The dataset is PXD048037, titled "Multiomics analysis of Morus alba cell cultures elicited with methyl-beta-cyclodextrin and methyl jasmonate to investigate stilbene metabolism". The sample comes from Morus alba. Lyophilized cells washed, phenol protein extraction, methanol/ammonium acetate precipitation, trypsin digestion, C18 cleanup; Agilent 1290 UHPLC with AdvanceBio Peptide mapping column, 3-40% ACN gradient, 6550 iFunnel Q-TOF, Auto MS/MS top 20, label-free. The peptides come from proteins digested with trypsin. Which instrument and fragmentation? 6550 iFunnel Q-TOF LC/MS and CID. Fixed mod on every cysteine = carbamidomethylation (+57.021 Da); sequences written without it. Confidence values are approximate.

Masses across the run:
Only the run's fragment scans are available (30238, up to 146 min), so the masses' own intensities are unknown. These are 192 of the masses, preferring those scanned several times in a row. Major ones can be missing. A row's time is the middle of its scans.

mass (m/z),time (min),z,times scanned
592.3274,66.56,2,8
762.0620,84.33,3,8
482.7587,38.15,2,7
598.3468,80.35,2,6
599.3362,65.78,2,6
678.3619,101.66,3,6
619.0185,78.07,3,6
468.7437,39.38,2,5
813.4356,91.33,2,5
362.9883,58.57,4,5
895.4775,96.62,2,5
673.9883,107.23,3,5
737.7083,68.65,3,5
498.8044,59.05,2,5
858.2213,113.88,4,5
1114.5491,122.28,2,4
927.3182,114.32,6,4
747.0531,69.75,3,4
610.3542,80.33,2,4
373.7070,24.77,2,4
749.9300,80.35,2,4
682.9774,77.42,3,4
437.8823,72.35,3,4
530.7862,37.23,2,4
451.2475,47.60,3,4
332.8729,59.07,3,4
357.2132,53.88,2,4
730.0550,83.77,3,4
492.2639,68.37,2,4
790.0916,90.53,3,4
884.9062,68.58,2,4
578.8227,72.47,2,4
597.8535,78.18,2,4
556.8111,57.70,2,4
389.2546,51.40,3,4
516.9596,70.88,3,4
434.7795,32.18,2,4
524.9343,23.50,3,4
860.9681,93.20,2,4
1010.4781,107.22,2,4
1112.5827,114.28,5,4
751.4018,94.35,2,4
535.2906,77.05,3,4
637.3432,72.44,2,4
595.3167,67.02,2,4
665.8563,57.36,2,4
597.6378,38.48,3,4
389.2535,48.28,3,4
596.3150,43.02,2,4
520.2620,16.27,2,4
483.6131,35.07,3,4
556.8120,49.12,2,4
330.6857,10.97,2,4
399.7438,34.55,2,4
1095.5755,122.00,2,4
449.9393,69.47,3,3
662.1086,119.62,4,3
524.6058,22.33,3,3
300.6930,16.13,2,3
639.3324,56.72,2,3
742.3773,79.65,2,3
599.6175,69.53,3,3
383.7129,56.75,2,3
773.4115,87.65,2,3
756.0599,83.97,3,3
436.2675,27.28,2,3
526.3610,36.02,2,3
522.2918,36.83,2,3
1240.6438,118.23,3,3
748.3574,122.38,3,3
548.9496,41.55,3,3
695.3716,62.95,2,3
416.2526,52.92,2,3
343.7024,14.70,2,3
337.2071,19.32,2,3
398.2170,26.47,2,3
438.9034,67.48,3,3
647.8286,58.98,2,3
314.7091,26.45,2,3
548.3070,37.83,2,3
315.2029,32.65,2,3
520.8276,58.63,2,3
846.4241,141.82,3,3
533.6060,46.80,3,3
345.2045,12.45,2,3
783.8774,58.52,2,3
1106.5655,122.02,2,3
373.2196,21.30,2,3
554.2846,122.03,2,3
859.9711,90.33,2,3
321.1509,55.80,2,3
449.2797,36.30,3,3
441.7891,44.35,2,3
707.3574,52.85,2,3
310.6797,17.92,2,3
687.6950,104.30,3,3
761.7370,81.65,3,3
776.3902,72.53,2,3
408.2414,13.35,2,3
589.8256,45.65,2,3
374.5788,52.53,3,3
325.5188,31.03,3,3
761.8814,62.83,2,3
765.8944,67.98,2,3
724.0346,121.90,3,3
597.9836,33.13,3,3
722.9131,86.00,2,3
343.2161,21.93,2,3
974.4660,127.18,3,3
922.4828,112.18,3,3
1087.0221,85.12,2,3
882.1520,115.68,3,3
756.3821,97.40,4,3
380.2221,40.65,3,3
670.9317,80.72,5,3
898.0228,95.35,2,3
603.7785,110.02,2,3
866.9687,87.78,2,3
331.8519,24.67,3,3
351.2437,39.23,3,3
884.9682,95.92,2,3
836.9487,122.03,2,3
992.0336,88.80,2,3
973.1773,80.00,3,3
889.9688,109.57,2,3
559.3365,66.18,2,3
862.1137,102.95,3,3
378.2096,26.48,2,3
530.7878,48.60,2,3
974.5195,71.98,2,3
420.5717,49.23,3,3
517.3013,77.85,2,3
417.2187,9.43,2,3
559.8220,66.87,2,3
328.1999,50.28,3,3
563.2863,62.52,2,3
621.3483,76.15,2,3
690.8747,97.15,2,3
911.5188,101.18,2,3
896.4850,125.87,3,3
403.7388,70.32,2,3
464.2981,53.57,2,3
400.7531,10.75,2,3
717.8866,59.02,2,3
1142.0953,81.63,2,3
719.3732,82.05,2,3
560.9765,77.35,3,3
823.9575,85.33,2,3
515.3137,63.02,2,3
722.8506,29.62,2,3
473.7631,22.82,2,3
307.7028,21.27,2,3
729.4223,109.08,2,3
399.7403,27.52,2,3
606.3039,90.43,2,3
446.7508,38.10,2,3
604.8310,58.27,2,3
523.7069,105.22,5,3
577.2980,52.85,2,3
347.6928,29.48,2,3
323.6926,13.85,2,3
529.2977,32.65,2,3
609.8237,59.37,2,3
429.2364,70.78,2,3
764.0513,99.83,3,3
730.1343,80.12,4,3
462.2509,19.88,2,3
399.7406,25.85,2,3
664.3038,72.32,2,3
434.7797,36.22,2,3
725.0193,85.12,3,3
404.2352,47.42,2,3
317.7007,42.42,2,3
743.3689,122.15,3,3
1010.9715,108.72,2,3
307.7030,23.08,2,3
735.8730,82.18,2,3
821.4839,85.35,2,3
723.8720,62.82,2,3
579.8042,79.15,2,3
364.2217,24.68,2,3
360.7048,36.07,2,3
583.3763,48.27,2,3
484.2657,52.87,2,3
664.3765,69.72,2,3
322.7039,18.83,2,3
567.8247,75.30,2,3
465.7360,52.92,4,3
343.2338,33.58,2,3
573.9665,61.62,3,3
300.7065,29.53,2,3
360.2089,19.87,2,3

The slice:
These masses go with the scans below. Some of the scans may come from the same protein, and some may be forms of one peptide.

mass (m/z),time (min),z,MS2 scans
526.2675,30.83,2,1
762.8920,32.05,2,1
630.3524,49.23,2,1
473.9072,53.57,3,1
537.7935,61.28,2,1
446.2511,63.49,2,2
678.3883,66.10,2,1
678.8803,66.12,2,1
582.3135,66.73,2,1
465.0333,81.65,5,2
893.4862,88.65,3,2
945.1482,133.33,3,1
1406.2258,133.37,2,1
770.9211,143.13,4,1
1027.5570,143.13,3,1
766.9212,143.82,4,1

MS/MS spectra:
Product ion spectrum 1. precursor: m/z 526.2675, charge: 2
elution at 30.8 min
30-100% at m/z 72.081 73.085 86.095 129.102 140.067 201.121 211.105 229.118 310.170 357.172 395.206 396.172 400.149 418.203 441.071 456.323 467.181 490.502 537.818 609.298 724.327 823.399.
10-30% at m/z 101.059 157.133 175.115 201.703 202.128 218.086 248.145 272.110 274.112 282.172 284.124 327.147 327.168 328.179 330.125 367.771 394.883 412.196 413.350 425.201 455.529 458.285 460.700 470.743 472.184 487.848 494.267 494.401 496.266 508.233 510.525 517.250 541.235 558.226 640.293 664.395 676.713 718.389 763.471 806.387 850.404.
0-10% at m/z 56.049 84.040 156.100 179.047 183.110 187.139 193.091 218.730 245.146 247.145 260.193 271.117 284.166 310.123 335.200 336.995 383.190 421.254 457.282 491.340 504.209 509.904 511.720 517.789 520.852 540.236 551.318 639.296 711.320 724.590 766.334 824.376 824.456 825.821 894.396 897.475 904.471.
Top hit: no reliable match

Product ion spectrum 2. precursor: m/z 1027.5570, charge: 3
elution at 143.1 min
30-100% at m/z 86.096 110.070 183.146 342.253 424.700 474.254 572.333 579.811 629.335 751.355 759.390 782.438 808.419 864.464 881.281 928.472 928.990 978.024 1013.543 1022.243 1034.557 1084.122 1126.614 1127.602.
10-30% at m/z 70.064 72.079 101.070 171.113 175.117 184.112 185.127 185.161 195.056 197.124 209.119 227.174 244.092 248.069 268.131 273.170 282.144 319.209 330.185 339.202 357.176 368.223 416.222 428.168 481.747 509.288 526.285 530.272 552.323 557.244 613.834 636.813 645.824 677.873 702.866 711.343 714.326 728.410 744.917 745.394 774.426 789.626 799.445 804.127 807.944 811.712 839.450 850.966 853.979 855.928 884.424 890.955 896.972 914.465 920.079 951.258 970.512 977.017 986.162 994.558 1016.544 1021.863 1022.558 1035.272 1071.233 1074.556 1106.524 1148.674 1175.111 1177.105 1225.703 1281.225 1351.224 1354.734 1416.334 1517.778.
Top hit: HAM(ox)EIIHLLTDLNPIQVIVDAVVNSGPR (confident, 98%)
Protein: 40S ribosomal protein S5 (L484_012437, W9RQK6, Morus notabilis)
Labelled peaks:
m/z 70.064: P immonium
m/z 72.079: V immonium
m/z 86.096: L/I immonium
m/z 101.070: Q immonium
m/z 110.070: H immonium
m/z 175.117: y1
m/z 339.202: PIQ internal
m/z 416.222: y4
m/z 424.700: b7^2+
m/z 530.272: y5
m/z 629.335: y6
m/z 636.813: b11-H2O^2+
m/z 645.824: b11^2+
m/z 711.343: b6
m/z 728.410: y7
m/z 759.390: b13^2+
m/z 782.438: y15^2+
m/z 799.445: y8
m/z 864.464: b15^2+
m/z 914.465: y9
m/z 928.472: b16^2+
m/z 978.024: b17^2+
m/z 1013.543: y10
m/z 1021.863: prec-NH3^3+
m/z 1034.557: b18^2+
m/z 1074.556: b9
m/z 1084.122: b19^2+
m/z 1126.614: y11
m/z 1225.703: y12
m/z 1354.734: y25-NH3^2+
m/z 1517.778: b13

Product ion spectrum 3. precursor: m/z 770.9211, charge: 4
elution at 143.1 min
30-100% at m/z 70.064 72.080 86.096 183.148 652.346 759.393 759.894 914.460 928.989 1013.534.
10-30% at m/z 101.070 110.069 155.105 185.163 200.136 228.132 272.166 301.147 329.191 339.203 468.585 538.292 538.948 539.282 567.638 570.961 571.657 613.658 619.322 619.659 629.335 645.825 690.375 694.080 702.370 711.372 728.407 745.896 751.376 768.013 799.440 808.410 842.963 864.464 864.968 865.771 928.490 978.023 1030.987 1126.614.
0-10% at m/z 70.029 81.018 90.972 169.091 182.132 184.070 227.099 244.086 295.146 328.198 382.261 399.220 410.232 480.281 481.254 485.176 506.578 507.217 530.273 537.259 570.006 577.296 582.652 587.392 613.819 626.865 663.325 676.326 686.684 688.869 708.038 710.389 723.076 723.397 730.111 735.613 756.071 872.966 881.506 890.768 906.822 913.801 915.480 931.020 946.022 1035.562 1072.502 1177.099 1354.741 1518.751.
The same neutral mass as scan 2, in a different charge state and at about the same time. Shared peaks include that scan's b17^2+, y5, y6, y7, y8, y9, y10 and y11.
Top hit: HAM(ox)EIIHLLTDLNPIQVIVDAVVNSGPR (confident, 98%)
Protein: 40S ribosomal protein S5 (L484_012437, W9RQK6, Morus notabilis)
Labelled peaks:
m/z 70.064: P immonium
m/z 72.080: V immonium
m/z 86.096: L/I immonium
m/z 101.070: Q immonium
m/z 110.069: H immonium
m/z 228.132: LN internal
m/z 301.147: VNS internal
m/z 329.191: y3
m/z 339.203: PIQ internal
m/z 399.220: IVDA internal
m/z 468.585: b12^3+
m/z 481.254: b8^2+
m/z 485.176: b4
m/z 530.273: y5
m/z 538.948: b14^3+
m/z 539.282: b14^3+ iso1
m/z 619.322: b16^3+
m/z 619.659: b16^3+ iso1
m/z 629.335: y6
m/z 645.825: b11^2+
m/z 652.346: b17^3+
m/z 702.370: b12^2+
m/z 710.389: y7-H2O
m/z 711.372: y7-NH3
m/z 723.076: b19^3+
m/z 728.407: y7
m/z 759.393: b13^2+
m/z 759.894: b13^2+ iso1
m/z 799.440: y8
m/z 864.464: b15^2+
m/z 864.968: b15^2+ iso1
m/z 914.460: y9
m/z 928.490: b16^2+
m/z 928.989: b16^2+ iso1
m/z 978.023: b17^2+
m/z 1013.534: y10
m/z 1126.614: y11
m/z 1354.741: y25-NH3^2+

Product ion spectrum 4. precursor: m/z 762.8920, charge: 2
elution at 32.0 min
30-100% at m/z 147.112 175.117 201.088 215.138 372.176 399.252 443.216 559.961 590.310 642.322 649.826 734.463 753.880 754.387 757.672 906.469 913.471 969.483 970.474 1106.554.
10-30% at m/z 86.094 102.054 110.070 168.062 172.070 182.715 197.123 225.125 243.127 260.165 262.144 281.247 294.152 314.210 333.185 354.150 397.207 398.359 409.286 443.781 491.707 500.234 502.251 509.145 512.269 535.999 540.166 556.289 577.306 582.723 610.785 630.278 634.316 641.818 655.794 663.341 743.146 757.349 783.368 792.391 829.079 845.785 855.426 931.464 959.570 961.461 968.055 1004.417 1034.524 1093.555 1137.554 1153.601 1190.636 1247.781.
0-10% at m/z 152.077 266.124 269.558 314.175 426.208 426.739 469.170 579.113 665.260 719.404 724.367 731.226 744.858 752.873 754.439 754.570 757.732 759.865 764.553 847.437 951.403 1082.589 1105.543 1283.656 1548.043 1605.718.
Top hit: EIEAIGGHVQASASR (confident, 99%)
Protein: Complex III subunit II (a-MPP, Q948V5, Morus alba)
Labelled peaks:
m/z 86.094: L/I immonium
m/z 102.054: a1
m/z 110.070: H immonium
m/z 175.117: y1
m/z 215.138: a2
m/z 225.125: b2-H2O
m/z 333.185: y3
m/z 372.176: b3
m/z 443.216: b4
m/z 556.289: b5
m/z 577.306: y12^2+
m/z 641.818: y13^2+
m/z 753.880: prec-H2O^2+
m/z 754.387: prec-NH3^2+
m/z 855.426: y8
m/z 906.469: b9
m/z 969.483: y10
m/z 1034.524: b10
m/z 1082.589: y11
m/z 1105.543: b11
m/z 1153.601: y12

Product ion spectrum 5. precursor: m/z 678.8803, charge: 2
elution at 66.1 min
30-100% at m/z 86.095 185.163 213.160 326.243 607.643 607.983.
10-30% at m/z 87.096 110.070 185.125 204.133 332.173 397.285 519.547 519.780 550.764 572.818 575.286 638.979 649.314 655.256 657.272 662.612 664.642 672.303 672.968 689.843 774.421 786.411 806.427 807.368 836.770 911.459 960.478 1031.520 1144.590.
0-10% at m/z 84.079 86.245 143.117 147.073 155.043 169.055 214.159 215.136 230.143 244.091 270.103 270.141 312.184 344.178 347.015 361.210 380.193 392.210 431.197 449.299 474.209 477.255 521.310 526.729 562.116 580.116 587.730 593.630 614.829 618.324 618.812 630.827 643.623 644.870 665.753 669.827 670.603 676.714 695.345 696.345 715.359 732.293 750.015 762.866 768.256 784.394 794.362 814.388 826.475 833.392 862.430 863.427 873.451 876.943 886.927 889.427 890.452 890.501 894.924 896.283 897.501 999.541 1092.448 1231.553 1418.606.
Top hit: IVLASSPAWIN(deam)GK (probable, 95%)
Protein: L-ascorbate oxidase-like protein (L484_013221, W9SSL4, Morus notabilis)
Labelled peaks:
m/z 86.095: L/I immonium
m/z 185.163: a2
m/z 204.133: y2
m/z 213.160: b2
m/z 326.243: b3
m/z 397.285: b4
m/z 618.324: y5
m/z 786.411: y7
m/z 873.451: y8
m/z 960.478: y9
m/z 1031.520: y10
m/z 1144.590: y11

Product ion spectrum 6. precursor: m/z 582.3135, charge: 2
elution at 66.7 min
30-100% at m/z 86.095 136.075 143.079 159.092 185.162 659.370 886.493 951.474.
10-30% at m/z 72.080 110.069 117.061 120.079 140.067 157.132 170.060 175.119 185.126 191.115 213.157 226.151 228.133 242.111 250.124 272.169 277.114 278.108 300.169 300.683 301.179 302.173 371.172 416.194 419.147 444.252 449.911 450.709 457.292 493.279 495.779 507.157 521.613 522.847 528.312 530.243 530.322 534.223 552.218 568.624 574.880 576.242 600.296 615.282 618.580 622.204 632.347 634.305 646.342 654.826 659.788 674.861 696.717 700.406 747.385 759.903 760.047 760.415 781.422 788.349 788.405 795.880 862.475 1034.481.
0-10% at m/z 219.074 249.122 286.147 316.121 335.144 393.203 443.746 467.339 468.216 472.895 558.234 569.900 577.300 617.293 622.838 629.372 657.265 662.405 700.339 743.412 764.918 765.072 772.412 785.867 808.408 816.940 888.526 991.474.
Top hit: LVYEELLER (probable, 90%)
Protein: Pre-mRNA-processing factor 40-A-like protein (L484_000729, W9SF57, Morus notabilis)
Labelled peaks:
m/z 72.080: V immonium
m/z 86.095: L/I immonium
m/z 136.075: Y immonium
m/z 175.119: y1
m/z 185.162: a2
m/z 213.157: b2
m/z 286.147: y2-H2O
m/z 530.322: y4
m/z 634.305: b5
m/z 659.370: y5
m/z 747.385: b6
m/z 788.405: y6
m/z 951.474: y7

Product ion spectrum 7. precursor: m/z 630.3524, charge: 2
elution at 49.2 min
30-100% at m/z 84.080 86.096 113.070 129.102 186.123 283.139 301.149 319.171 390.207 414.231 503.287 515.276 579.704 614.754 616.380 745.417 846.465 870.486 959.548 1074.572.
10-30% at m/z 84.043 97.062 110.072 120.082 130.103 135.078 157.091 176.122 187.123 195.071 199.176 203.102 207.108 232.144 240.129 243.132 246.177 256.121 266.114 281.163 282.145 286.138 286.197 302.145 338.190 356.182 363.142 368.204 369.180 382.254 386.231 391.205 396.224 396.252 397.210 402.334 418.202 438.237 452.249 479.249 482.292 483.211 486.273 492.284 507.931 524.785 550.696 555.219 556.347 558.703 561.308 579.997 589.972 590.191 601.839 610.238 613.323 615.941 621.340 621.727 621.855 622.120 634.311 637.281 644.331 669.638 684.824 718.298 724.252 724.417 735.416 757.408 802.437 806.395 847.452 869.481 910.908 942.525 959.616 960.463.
Top hit: GKDITELIASGR (confident, 99%)
Protein: 60S acidic ribosomal protein P2B (L484_009000, W9QTA2, Morus notabilis)
Labelled peaks:
m/z 84.043: E-H2O immonium
m/z 84.080: K-NH3 immonium
m/z 86.096: L/I immonium
m/z 186.123: b2
m/z 232.144: y2
m/z 243.132: EL internal
m/z 283.139: b3-H2O
m/z 301.149: b3
m/z 302.145: y3-NH3
m/z 319.171: y3
m/z 390.207: y4
m/z 396.224: b4-H2O
m/z 397.210: b4-NH3
m/z 414.231: b4
m/z 503.287: y5
m/z 515.276: b5
m/z 601.839: y11^2+
m/z 616.380: y6
m/z 621.340: prec-H2O^2+
m/z 644.331: b6
m/z 745.417: y7
m/z 757.408: b7
m/z 846.465: y8
m/z 870.486: b8
m/z 942.525: y9-NH3
m/z 959.548: y9
m/z 1074.572: y10

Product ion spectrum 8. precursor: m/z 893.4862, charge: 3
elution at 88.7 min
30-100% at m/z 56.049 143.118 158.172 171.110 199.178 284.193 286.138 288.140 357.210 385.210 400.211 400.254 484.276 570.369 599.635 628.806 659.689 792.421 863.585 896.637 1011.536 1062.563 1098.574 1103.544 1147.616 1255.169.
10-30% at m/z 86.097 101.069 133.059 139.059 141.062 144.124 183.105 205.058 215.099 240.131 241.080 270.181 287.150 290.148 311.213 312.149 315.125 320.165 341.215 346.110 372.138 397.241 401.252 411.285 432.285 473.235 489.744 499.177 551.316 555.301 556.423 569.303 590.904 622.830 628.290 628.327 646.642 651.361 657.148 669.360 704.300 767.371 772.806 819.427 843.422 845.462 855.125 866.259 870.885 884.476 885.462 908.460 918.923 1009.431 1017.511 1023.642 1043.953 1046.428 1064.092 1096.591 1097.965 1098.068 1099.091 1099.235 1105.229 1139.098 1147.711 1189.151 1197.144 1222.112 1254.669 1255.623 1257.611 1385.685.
Top hit: AVDVVANELIAISKPGEVDQVQLDR (probable, 90%)
Protein: Complex III subunit II (a-MPP, Q948V5, Morus alba)
Labelled peaks:
m/z 86.097: L/I immonium
m/z 143.118: a2
m/z 171.110: b2
m/z 270.181: VVA internal
m/z 286.138: b3
m/z 290.148: y2
m/z 341.215: VQL internal
m/z 357.210: a4
m/z 385.210: b4
m/z 400.254: AISK internal
m/z 484.276: b5
m/z 628.327: y11^2+
m/z 669.360: b7
m/z 792.421: y14^2+
m/z 819.427: y15-NH3^2+
m/z 845.462: b17-NH3^2+
m/z 884.476: y16^2+
m/z 1062.563: y19^2+
m/z 1098.068: y20^2+
m/z 1098.574: y20^2+ iso1
m/z 1139.098: y21-NH3^2+
m/z 1147.616: y21^2+
m/z 1197.144: y22^2+
m/z 1254.669: y23^2+
m/z 1255.623: y11

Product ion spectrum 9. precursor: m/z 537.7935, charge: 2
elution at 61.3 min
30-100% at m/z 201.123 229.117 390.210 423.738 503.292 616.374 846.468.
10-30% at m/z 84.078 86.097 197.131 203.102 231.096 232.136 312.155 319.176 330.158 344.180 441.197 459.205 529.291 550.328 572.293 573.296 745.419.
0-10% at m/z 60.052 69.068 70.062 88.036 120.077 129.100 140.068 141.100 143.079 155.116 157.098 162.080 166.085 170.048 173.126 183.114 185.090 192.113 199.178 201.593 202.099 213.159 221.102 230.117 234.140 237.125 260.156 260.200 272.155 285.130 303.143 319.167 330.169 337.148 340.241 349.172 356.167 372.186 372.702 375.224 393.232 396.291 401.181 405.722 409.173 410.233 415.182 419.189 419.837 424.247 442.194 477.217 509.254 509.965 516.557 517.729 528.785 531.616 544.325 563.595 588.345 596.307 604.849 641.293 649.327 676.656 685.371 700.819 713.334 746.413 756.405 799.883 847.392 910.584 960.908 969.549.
Against scan 7, the neutral mass is about 185.12 Da lighter. Recurring here: that scan's y2, y3, y4, y5, y6, y7 and y8. Shifted by that mass: that scan's b4 to 229.117 (b2 here), b6 to 459.205 (b4 here), b7 to 572.293 (b5 here), b8 to 685.371 (b6 here).
Top hit: DITELIASGR (confident, 99%)
Protein: 60S acidic ribosomal protein P2B (L484_009000, W9QTA2, Morus notabilis)
Labelled peaks:
m/z 86.097: L/I immonium
m/z 201.123: a2
m/z 203.102: TE-CO internal
m/z 229.117: b2
m/z 231.096: TE internal
m/z 232.136: y2
m/z 312.155: b3-H2O
m/z 319.176: y3
m/z 330.169: b3
m/z 344.180: ITE internal
m/z 390.210: y4
m/z 423.738: y8^2+
m/z 441.197: b4-H2O
m/z 459.205: b4
m/z 503.292: y5
m/z 528.785: prec-H2O^2+
m/z 572.293: b5
m/z 616.374: y6
m/z 685.371: b6
m/z 745.419: y7
m/z 756.405: b7
m/z 846.468: y8

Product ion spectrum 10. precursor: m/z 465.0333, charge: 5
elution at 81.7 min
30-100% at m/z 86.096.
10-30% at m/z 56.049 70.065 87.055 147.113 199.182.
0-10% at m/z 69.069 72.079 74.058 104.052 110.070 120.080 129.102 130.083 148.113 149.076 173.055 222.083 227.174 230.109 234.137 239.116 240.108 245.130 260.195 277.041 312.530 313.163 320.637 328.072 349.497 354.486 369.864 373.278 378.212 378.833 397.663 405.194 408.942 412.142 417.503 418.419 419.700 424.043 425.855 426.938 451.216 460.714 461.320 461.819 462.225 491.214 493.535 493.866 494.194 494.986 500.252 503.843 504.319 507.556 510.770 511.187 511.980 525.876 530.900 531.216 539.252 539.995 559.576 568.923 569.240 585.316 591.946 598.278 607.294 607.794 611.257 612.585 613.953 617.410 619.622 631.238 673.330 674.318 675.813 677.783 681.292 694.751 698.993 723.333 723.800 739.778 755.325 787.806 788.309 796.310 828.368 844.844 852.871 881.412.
Top hit: IITHPNFNGNTLDNDIMLIK plus a potassium ion in place of a proton (+37.956 Da), site not determined (possible, 40%)
Protein: Trypsin (P00761, Sus scrofa), a common contaminant, if the peptide is right
Labelled peaks:
m/z 70.065: P immonium
m/z 74.058: T immonium
m/z 86.096: L/I immonium
m/z 87.055: N immonium
m/z 104.052: M immonium
m/z 110.070: H immonium
m/z 120.080: F immonium
m/z 129.102: y1-H2O
m/z 147.113: y1
m/z 199.182: a2
m/z 227.174: b2
m/z 260.195: y2
m/z 373.278: y3
m/z 504.319: y4
m/z 607.294: y10^2+
m/z 607.794: y10^2+ iso1
m/z 617.410: y5
m/z 698.993: y18^3+
m/z 852.871: b15^2+

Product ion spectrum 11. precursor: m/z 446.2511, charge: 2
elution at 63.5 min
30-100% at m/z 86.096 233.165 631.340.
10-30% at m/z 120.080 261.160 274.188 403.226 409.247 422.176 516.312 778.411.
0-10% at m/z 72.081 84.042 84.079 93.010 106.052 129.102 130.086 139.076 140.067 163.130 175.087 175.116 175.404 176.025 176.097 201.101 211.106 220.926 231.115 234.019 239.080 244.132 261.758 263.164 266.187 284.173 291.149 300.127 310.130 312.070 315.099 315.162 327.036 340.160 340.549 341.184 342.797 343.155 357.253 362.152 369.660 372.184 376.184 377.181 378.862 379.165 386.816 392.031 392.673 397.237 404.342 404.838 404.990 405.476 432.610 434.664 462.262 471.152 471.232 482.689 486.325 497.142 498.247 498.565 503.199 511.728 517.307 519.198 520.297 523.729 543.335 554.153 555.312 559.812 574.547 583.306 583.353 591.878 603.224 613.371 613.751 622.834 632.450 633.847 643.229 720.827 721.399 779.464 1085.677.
Top hit: LFDLEVR (confident, 99%)
Protein: 50S ribosomal protein L25 (L484_005180, W9QX27, Morus notabilis)
Labelled peaks:
m/z 72.081: V immonium
m/z 86.096: L/I immonium
m/z 120.080: F immonium
m/z 175.116: y1
m/z 233.165: a2
m/z 261.160: b2
m/z 274.188: y2
m/z 376.184: b3
m/z 403.226: y3
m/z 516.312: y4
m/z 631.340: y5
m/z 778.411: y6

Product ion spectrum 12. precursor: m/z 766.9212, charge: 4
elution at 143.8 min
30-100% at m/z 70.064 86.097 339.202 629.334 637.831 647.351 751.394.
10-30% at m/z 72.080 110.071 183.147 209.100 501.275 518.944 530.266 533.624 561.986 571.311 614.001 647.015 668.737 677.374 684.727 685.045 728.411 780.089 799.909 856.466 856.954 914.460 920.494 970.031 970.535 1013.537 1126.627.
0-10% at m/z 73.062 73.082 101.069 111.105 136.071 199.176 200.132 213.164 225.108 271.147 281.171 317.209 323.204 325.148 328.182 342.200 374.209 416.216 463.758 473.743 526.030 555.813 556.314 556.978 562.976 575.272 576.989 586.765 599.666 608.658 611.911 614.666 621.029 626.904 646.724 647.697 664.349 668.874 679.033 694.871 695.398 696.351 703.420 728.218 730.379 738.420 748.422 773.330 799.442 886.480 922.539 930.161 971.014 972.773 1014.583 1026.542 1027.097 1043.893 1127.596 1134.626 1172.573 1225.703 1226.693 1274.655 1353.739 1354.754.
Against scan 2, this peptide measures about 15.99 Da lighter. Recurring here: that scan's y5, y6, y7, y8, y9, y10, y11 and y12. Shifted by that mass, divided by the ion's charge: that scan's b11^2+ to 637.831, b13^2+ to 751.394, b15^2+ to 856.466, b16^2+ to 920.494, b17^2+ to 970.031.
Top hit: HAMEIIHLLTDLNPIQVIVDAVVNSGPR (probable, 90%)
Protein: 40S ribosomal protein S5 (L484_012437, W9RQK6, Morus notabilis)
Labelled peaks:
m/z 70.064: P immonium
m/z 72.080: V immonium
m/z 86.097: L/I immonium
m/z 110.071: H immonium
m/z 209.100: b2
m/z 339.202: PIQ internal
m/z 501.275: b13^3+
m/z 530.266: y5
m/z 533.624: b14^3+
m/z 571.311: b15^3+
m/z 614.001: b16^3+
m/z 629.334: y6
m/z 637.831: b11^2+
m/z 647.015: b17^3+
m/z 647.351: b17^3+ iso1
m/z 668.874: y13-NH3^2+
m/z 677.374: y13^2+
m/z 684.727: b18^3+
m/z 728.411: y7
m/z 751.394: b13^2+
m/z 799.442: y8
m/z 799.909: b14^2+
m/z 856.466: b15^2+
m/z 914.460: y9
m/z 920.494: b16^2+
m/z 970.031: b17^2+
m/z 970.535: b17^2+ iso1
m/z 1013.537: y10
m/z 1126.627: y11
m/z 1225.703: y12
m/z 1274.655: b11
m/z 1353.739: y13
m/z 1354.754: y25-NH3^2+

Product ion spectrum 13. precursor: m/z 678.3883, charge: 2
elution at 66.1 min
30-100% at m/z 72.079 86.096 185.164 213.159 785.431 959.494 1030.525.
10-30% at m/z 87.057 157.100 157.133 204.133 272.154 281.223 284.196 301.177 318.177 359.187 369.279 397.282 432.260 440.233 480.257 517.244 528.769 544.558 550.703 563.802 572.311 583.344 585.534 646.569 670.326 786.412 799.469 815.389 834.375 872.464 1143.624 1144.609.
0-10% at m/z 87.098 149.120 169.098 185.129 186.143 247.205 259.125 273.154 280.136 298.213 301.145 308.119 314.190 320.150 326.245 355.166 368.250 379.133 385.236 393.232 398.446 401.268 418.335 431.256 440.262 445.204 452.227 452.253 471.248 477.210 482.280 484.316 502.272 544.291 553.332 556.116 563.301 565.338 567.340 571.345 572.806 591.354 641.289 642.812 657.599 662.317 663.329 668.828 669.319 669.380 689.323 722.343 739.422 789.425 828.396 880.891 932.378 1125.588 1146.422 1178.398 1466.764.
Relative to scan 5, this peptide measures about 0.98 Da lighter. Recurring here: that scan's b2, b3, b4 and y2. Shifted by that mass: that scan's y7 to 785.431, y8 to 872.464, y9 to 959.494, y10 to 1030.525, y11 to 1143.624.
Top hit: IVLASSPAWINGK (confident, 99%)
Protein: L-ascorbate oxidase-like protein (L484_013221, W9SSL4, Morus notabilis)
Labelled peaks:
m/z 72.079: V immonium
m/z 86.096: L/I immonium
m/z 87.098: L/I immonium iso1
m/z 157.133: LA-CO internal
m/z 169.098: PA internal
m/z 185.129: LA internal
m/z 185.164: a2
m/z 204.133: y2
m/z 213.159: b2
m/z 284.196: VLA internal
m/z 301.145: y3-NH3
m/z 318.177: y3
m/z 326.245: b3
m/z 397.282: b4
m/z 431.256: y4
m/z 471.248: y9-H2O^2+
m/z 480.257: y9^2+
m/z 484.316: b5
m/z 553.332: b6-H2O
m/z 563.301: y11-H2O^2+
m/z 563.802: y11-NH3^2+
m/z 571.345: b6
m/z 572.311: y11^2+
m/z 669.380: prec-H2O^2+
m/z 739.422: b8
m/z 785.431: y7
m/z 872.464: y8
m/z 959.494: y9
m/z 1030.525: y10
m/z 1125.588: y11-H2O
m/z 1143.624: y11

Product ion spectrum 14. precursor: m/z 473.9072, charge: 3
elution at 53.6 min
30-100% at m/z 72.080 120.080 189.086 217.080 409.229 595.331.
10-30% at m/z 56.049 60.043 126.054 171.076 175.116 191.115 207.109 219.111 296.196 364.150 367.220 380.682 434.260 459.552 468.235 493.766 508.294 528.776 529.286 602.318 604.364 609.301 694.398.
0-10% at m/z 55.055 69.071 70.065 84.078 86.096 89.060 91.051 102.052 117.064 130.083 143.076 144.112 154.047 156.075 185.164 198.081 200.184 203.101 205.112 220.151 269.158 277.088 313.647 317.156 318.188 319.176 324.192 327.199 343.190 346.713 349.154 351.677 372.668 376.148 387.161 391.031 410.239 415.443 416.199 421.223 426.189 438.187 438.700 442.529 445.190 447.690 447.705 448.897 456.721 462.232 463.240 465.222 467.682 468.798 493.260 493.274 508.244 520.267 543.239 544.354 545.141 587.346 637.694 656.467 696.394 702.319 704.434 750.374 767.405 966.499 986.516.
Top hit: SEFAGSFVSVPHR (confident, 99%)
Protein: Polyphenol oxidase (L484_012131, W9RDC2, Morus notabilis)
Labelled peaks:
m/z 60.043: a1
m/z 70.065: P immonium
m/z 72.080: V immonium
m/z 120.080: F immonium
m/z 175.116: y1
m/z 189.086: a2
m/z 191.115: FA-CO internal
m/z 217.080: b2
m/z 219.111: FA internal
m/z 364.150: b3
m/z 409.229: y3
m/z 468.235: prec-NH3^3+
m/z 493.260: y9^2+
m/z 508.294: y4
m/z 520.267: y10-NH3^2+
m/z 528.776: y10^2+
m/z 595.331: y5
m/z 602.318: y11^2+
m/z 694.398: y6

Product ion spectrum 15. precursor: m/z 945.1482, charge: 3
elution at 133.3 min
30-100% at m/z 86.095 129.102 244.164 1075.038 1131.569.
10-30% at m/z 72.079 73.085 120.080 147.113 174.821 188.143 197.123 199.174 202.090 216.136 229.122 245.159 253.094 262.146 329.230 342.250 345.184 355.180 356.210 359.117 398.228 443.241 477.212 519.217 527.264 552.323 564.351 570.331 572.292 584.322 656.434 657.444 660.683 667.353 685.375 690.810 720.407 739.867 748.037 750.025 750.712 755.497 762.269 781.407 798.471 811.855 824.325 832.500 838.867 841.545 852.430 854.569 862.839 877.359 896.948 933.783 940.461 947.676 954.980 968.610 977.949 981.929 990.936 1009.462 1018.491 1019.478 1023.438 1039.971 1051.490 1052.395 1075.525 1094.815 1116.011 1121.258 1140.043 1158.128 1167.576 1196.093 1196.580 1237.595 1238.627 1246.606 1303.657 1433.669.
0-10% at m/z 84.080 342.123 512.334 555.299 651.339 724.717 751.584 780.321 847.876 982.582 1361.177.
Top hit: LDITELLEDLDAEEDENVVVTLVPK plus a sodium ion in place of a proton (+21.982 Da), site not determined (probable, 90%)
Protein: Polyphenol oxidase (L484_012131, W9RDC2, Morus notabilis)
Labelled peaks:
m/z 72.079: V immonium
m/z 84.080: K-NH3 immonium
m/z 86.095: L/I immonium
m/z 129.102: y1-H2O
m/z 147.113: y1
m/z 229.122: b2
m/z 244.164: y2
m/z 359.117: DEN internal
m/z 572.292: b5
m/z 656.434: y6
m/z 685.375: b6
m/z 755.497: y7
m/z 798.471: b7
m/z 854.569: y8
m/z 968.610: y9
m/z 1018.491: y18^2+
m/z 1075.038: y19^2+
m/z 1131.569: y20^2+
m/z 1196.093: y21^2+
m/z 1237.595: y22-H2O^2+
m/z 1246.606: y22^2+

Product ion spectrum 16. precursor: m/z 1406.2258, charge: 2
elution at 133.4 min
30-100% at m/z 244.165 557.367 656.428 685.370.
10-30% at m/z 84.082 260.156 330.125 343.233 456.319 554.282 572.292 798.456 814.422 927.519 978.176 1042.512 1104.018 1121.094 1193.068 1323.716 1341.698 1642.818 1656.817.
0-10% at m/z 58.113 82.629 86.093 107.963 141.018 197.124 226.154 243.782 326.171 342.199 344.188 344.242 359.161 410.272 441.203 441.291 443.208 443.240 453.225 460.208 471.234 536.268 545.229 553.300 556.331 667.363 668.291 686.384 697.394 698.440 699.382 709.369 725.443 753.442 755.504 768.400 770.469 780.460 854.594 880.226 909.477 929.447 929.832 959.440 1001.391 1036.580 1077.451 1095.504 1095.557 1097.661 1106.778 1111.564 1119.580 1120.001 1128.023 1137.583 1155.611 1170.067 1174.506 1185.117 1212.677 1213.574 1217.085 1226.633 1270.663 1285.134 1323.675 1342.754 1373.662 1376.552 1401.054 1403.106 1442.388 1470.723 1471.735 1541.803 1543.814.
Against scan 15, the neutral mass is about 21.99 Da lighter. The peaks in common include scan 15's b5, b6, b7, y2, y6 and y7. Shifted by that mass, divided by the ion's charge: scan 15's y21^2+ to 1185.117.
Top hit: LDITELLEDLDAEEDENVVVTLVPK (confident, 99%)
Protein: Polyphenol oxidase (L484_012131, W9RDC2, Morus notabilis)
Labelled peaks:
m/z 84.082: K-NH3 immonium
m/z 86.093: L/I immonium
m/z 226.154: y2-H2O
m/z 244.165: y2
m/z 342.199: b3
m/z 343.233: y3
m/z 456.319: y4
m/z 554.282: b5-H2O
m/z 557.367: y5
m/z 572.292: b5
m/z 656.428: y6
m/z 667.363: b6-H2O
m/z 685.370: b6
m/z 755.504: y7
m/z 770.469: a7
m/z 780.460: b7-H2O
m/z 798.456: b7
m/z 909.477: b8-H2O
m/z 927.519: b8
m/z 1042.512: b9
m/z 1097.661: y10
m/z 1111.564: y20-H2O^2+
m/z 1137.583: b10-H2O
m/z 1155.611: b10
m/z 1185.117: y21^2+
m/z 1212.677: y11
m/z 1226.633: y22-H2O^2+
m/z 1270.663: b11
m/z 1323.675: b12-H2O
m/z 1323.716: y12-H2O
m/z 1341.698: b12
m/z 1470.723: b13
m/z 1471.735: b13 iso1
m/z 1541.803: y14
m/z 1656.817: y15

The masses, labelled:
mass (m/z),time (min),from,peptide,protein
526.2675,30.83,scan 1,unlabelled,-
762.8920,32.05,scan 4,EIEAIGGHVQASASR,a-MPP
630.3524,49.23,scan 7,GKDITELIASGR,60S acidic ribosomal protein P2B (W9QTA2)
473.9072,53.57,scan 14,SEFAGSFVSVPHR,Polyphenol oxidase (W9RDC2)
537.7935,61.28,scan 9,DITELIASGR,60S acidic ribosomal protein P2B (W9QTA2)
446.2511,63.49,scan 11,LFDLEVR,50S ribosomal protein L25 (W9QX27)
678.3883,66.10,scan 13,IVLASSPAWINGK,L-ascorbate oxidase-like protein (W9SSL4)
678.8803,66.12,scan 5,IVLASSPAWIN(deam)GK,L-ascorbate oxidase-like protein (W9SSL4)
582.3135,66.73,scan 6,LVYEELLER,Pre-mRNA-processing factor 40-A-like protein (W9SF57)
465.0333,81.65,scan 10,IITHPNFNGNTLDNDIMLIK with a potassium ion in place of a proton (+37.956 Da) (unlocalised) (only a guess),"Trypsin (P00761) of Sus scrofa, a contaminant, if the peptide is right"
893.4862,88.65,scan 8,AVDVVANELIAISKPGEVDQVQLDR,a-MPP
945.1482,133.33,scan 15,LDITELLEDLDAEEDENVVVTLVPK + a sodium ion in place of a proton (+21.982 Da) (site open),Polyphenol oxidase (W9RDC2)
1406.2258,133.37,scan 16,LDITELLEDLDAEEDENVVVTLVPK,Polyphenol oxidase (W9RDC2)
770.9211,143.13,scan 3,HAM(ox)EIIHLLTDLNPIQVIVDAVVNSGPR,40S ribosomal protein S5 (W9RQK6)
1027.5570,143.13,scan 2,HAM(ox)EIIHLLTDLNPIQVIVDAVVNSGPR,40S ribosomal protein S5 (W9RQK6)
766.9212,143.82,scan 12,HAMEIIHLLTDLNPIQVIVDAVVNSGPR,40S ribosomal protein S5 (W9RQK6)

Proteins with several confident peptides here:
- Scans 4 and 8: 2 peptides of Complex III subunit II (a-MPP, Q948V5, Morus alba). These scans cover residues 138-152 and 395-419 of its 506 residues.
- Scans 7 and 9: 2 peptides of 60S acidic ribosomal protein P2B (L484_009000, W9QTA2, Morus notabilis). These scans cover residues 48-59 of its 116 residues.
- Scans 14, 15 and 16: 2 peptides of Polyphenol oxidase (L484_012131, W9RDC2, Morus notabilis). These scans cover residues 535-547 and 560-584 of its 601 residues.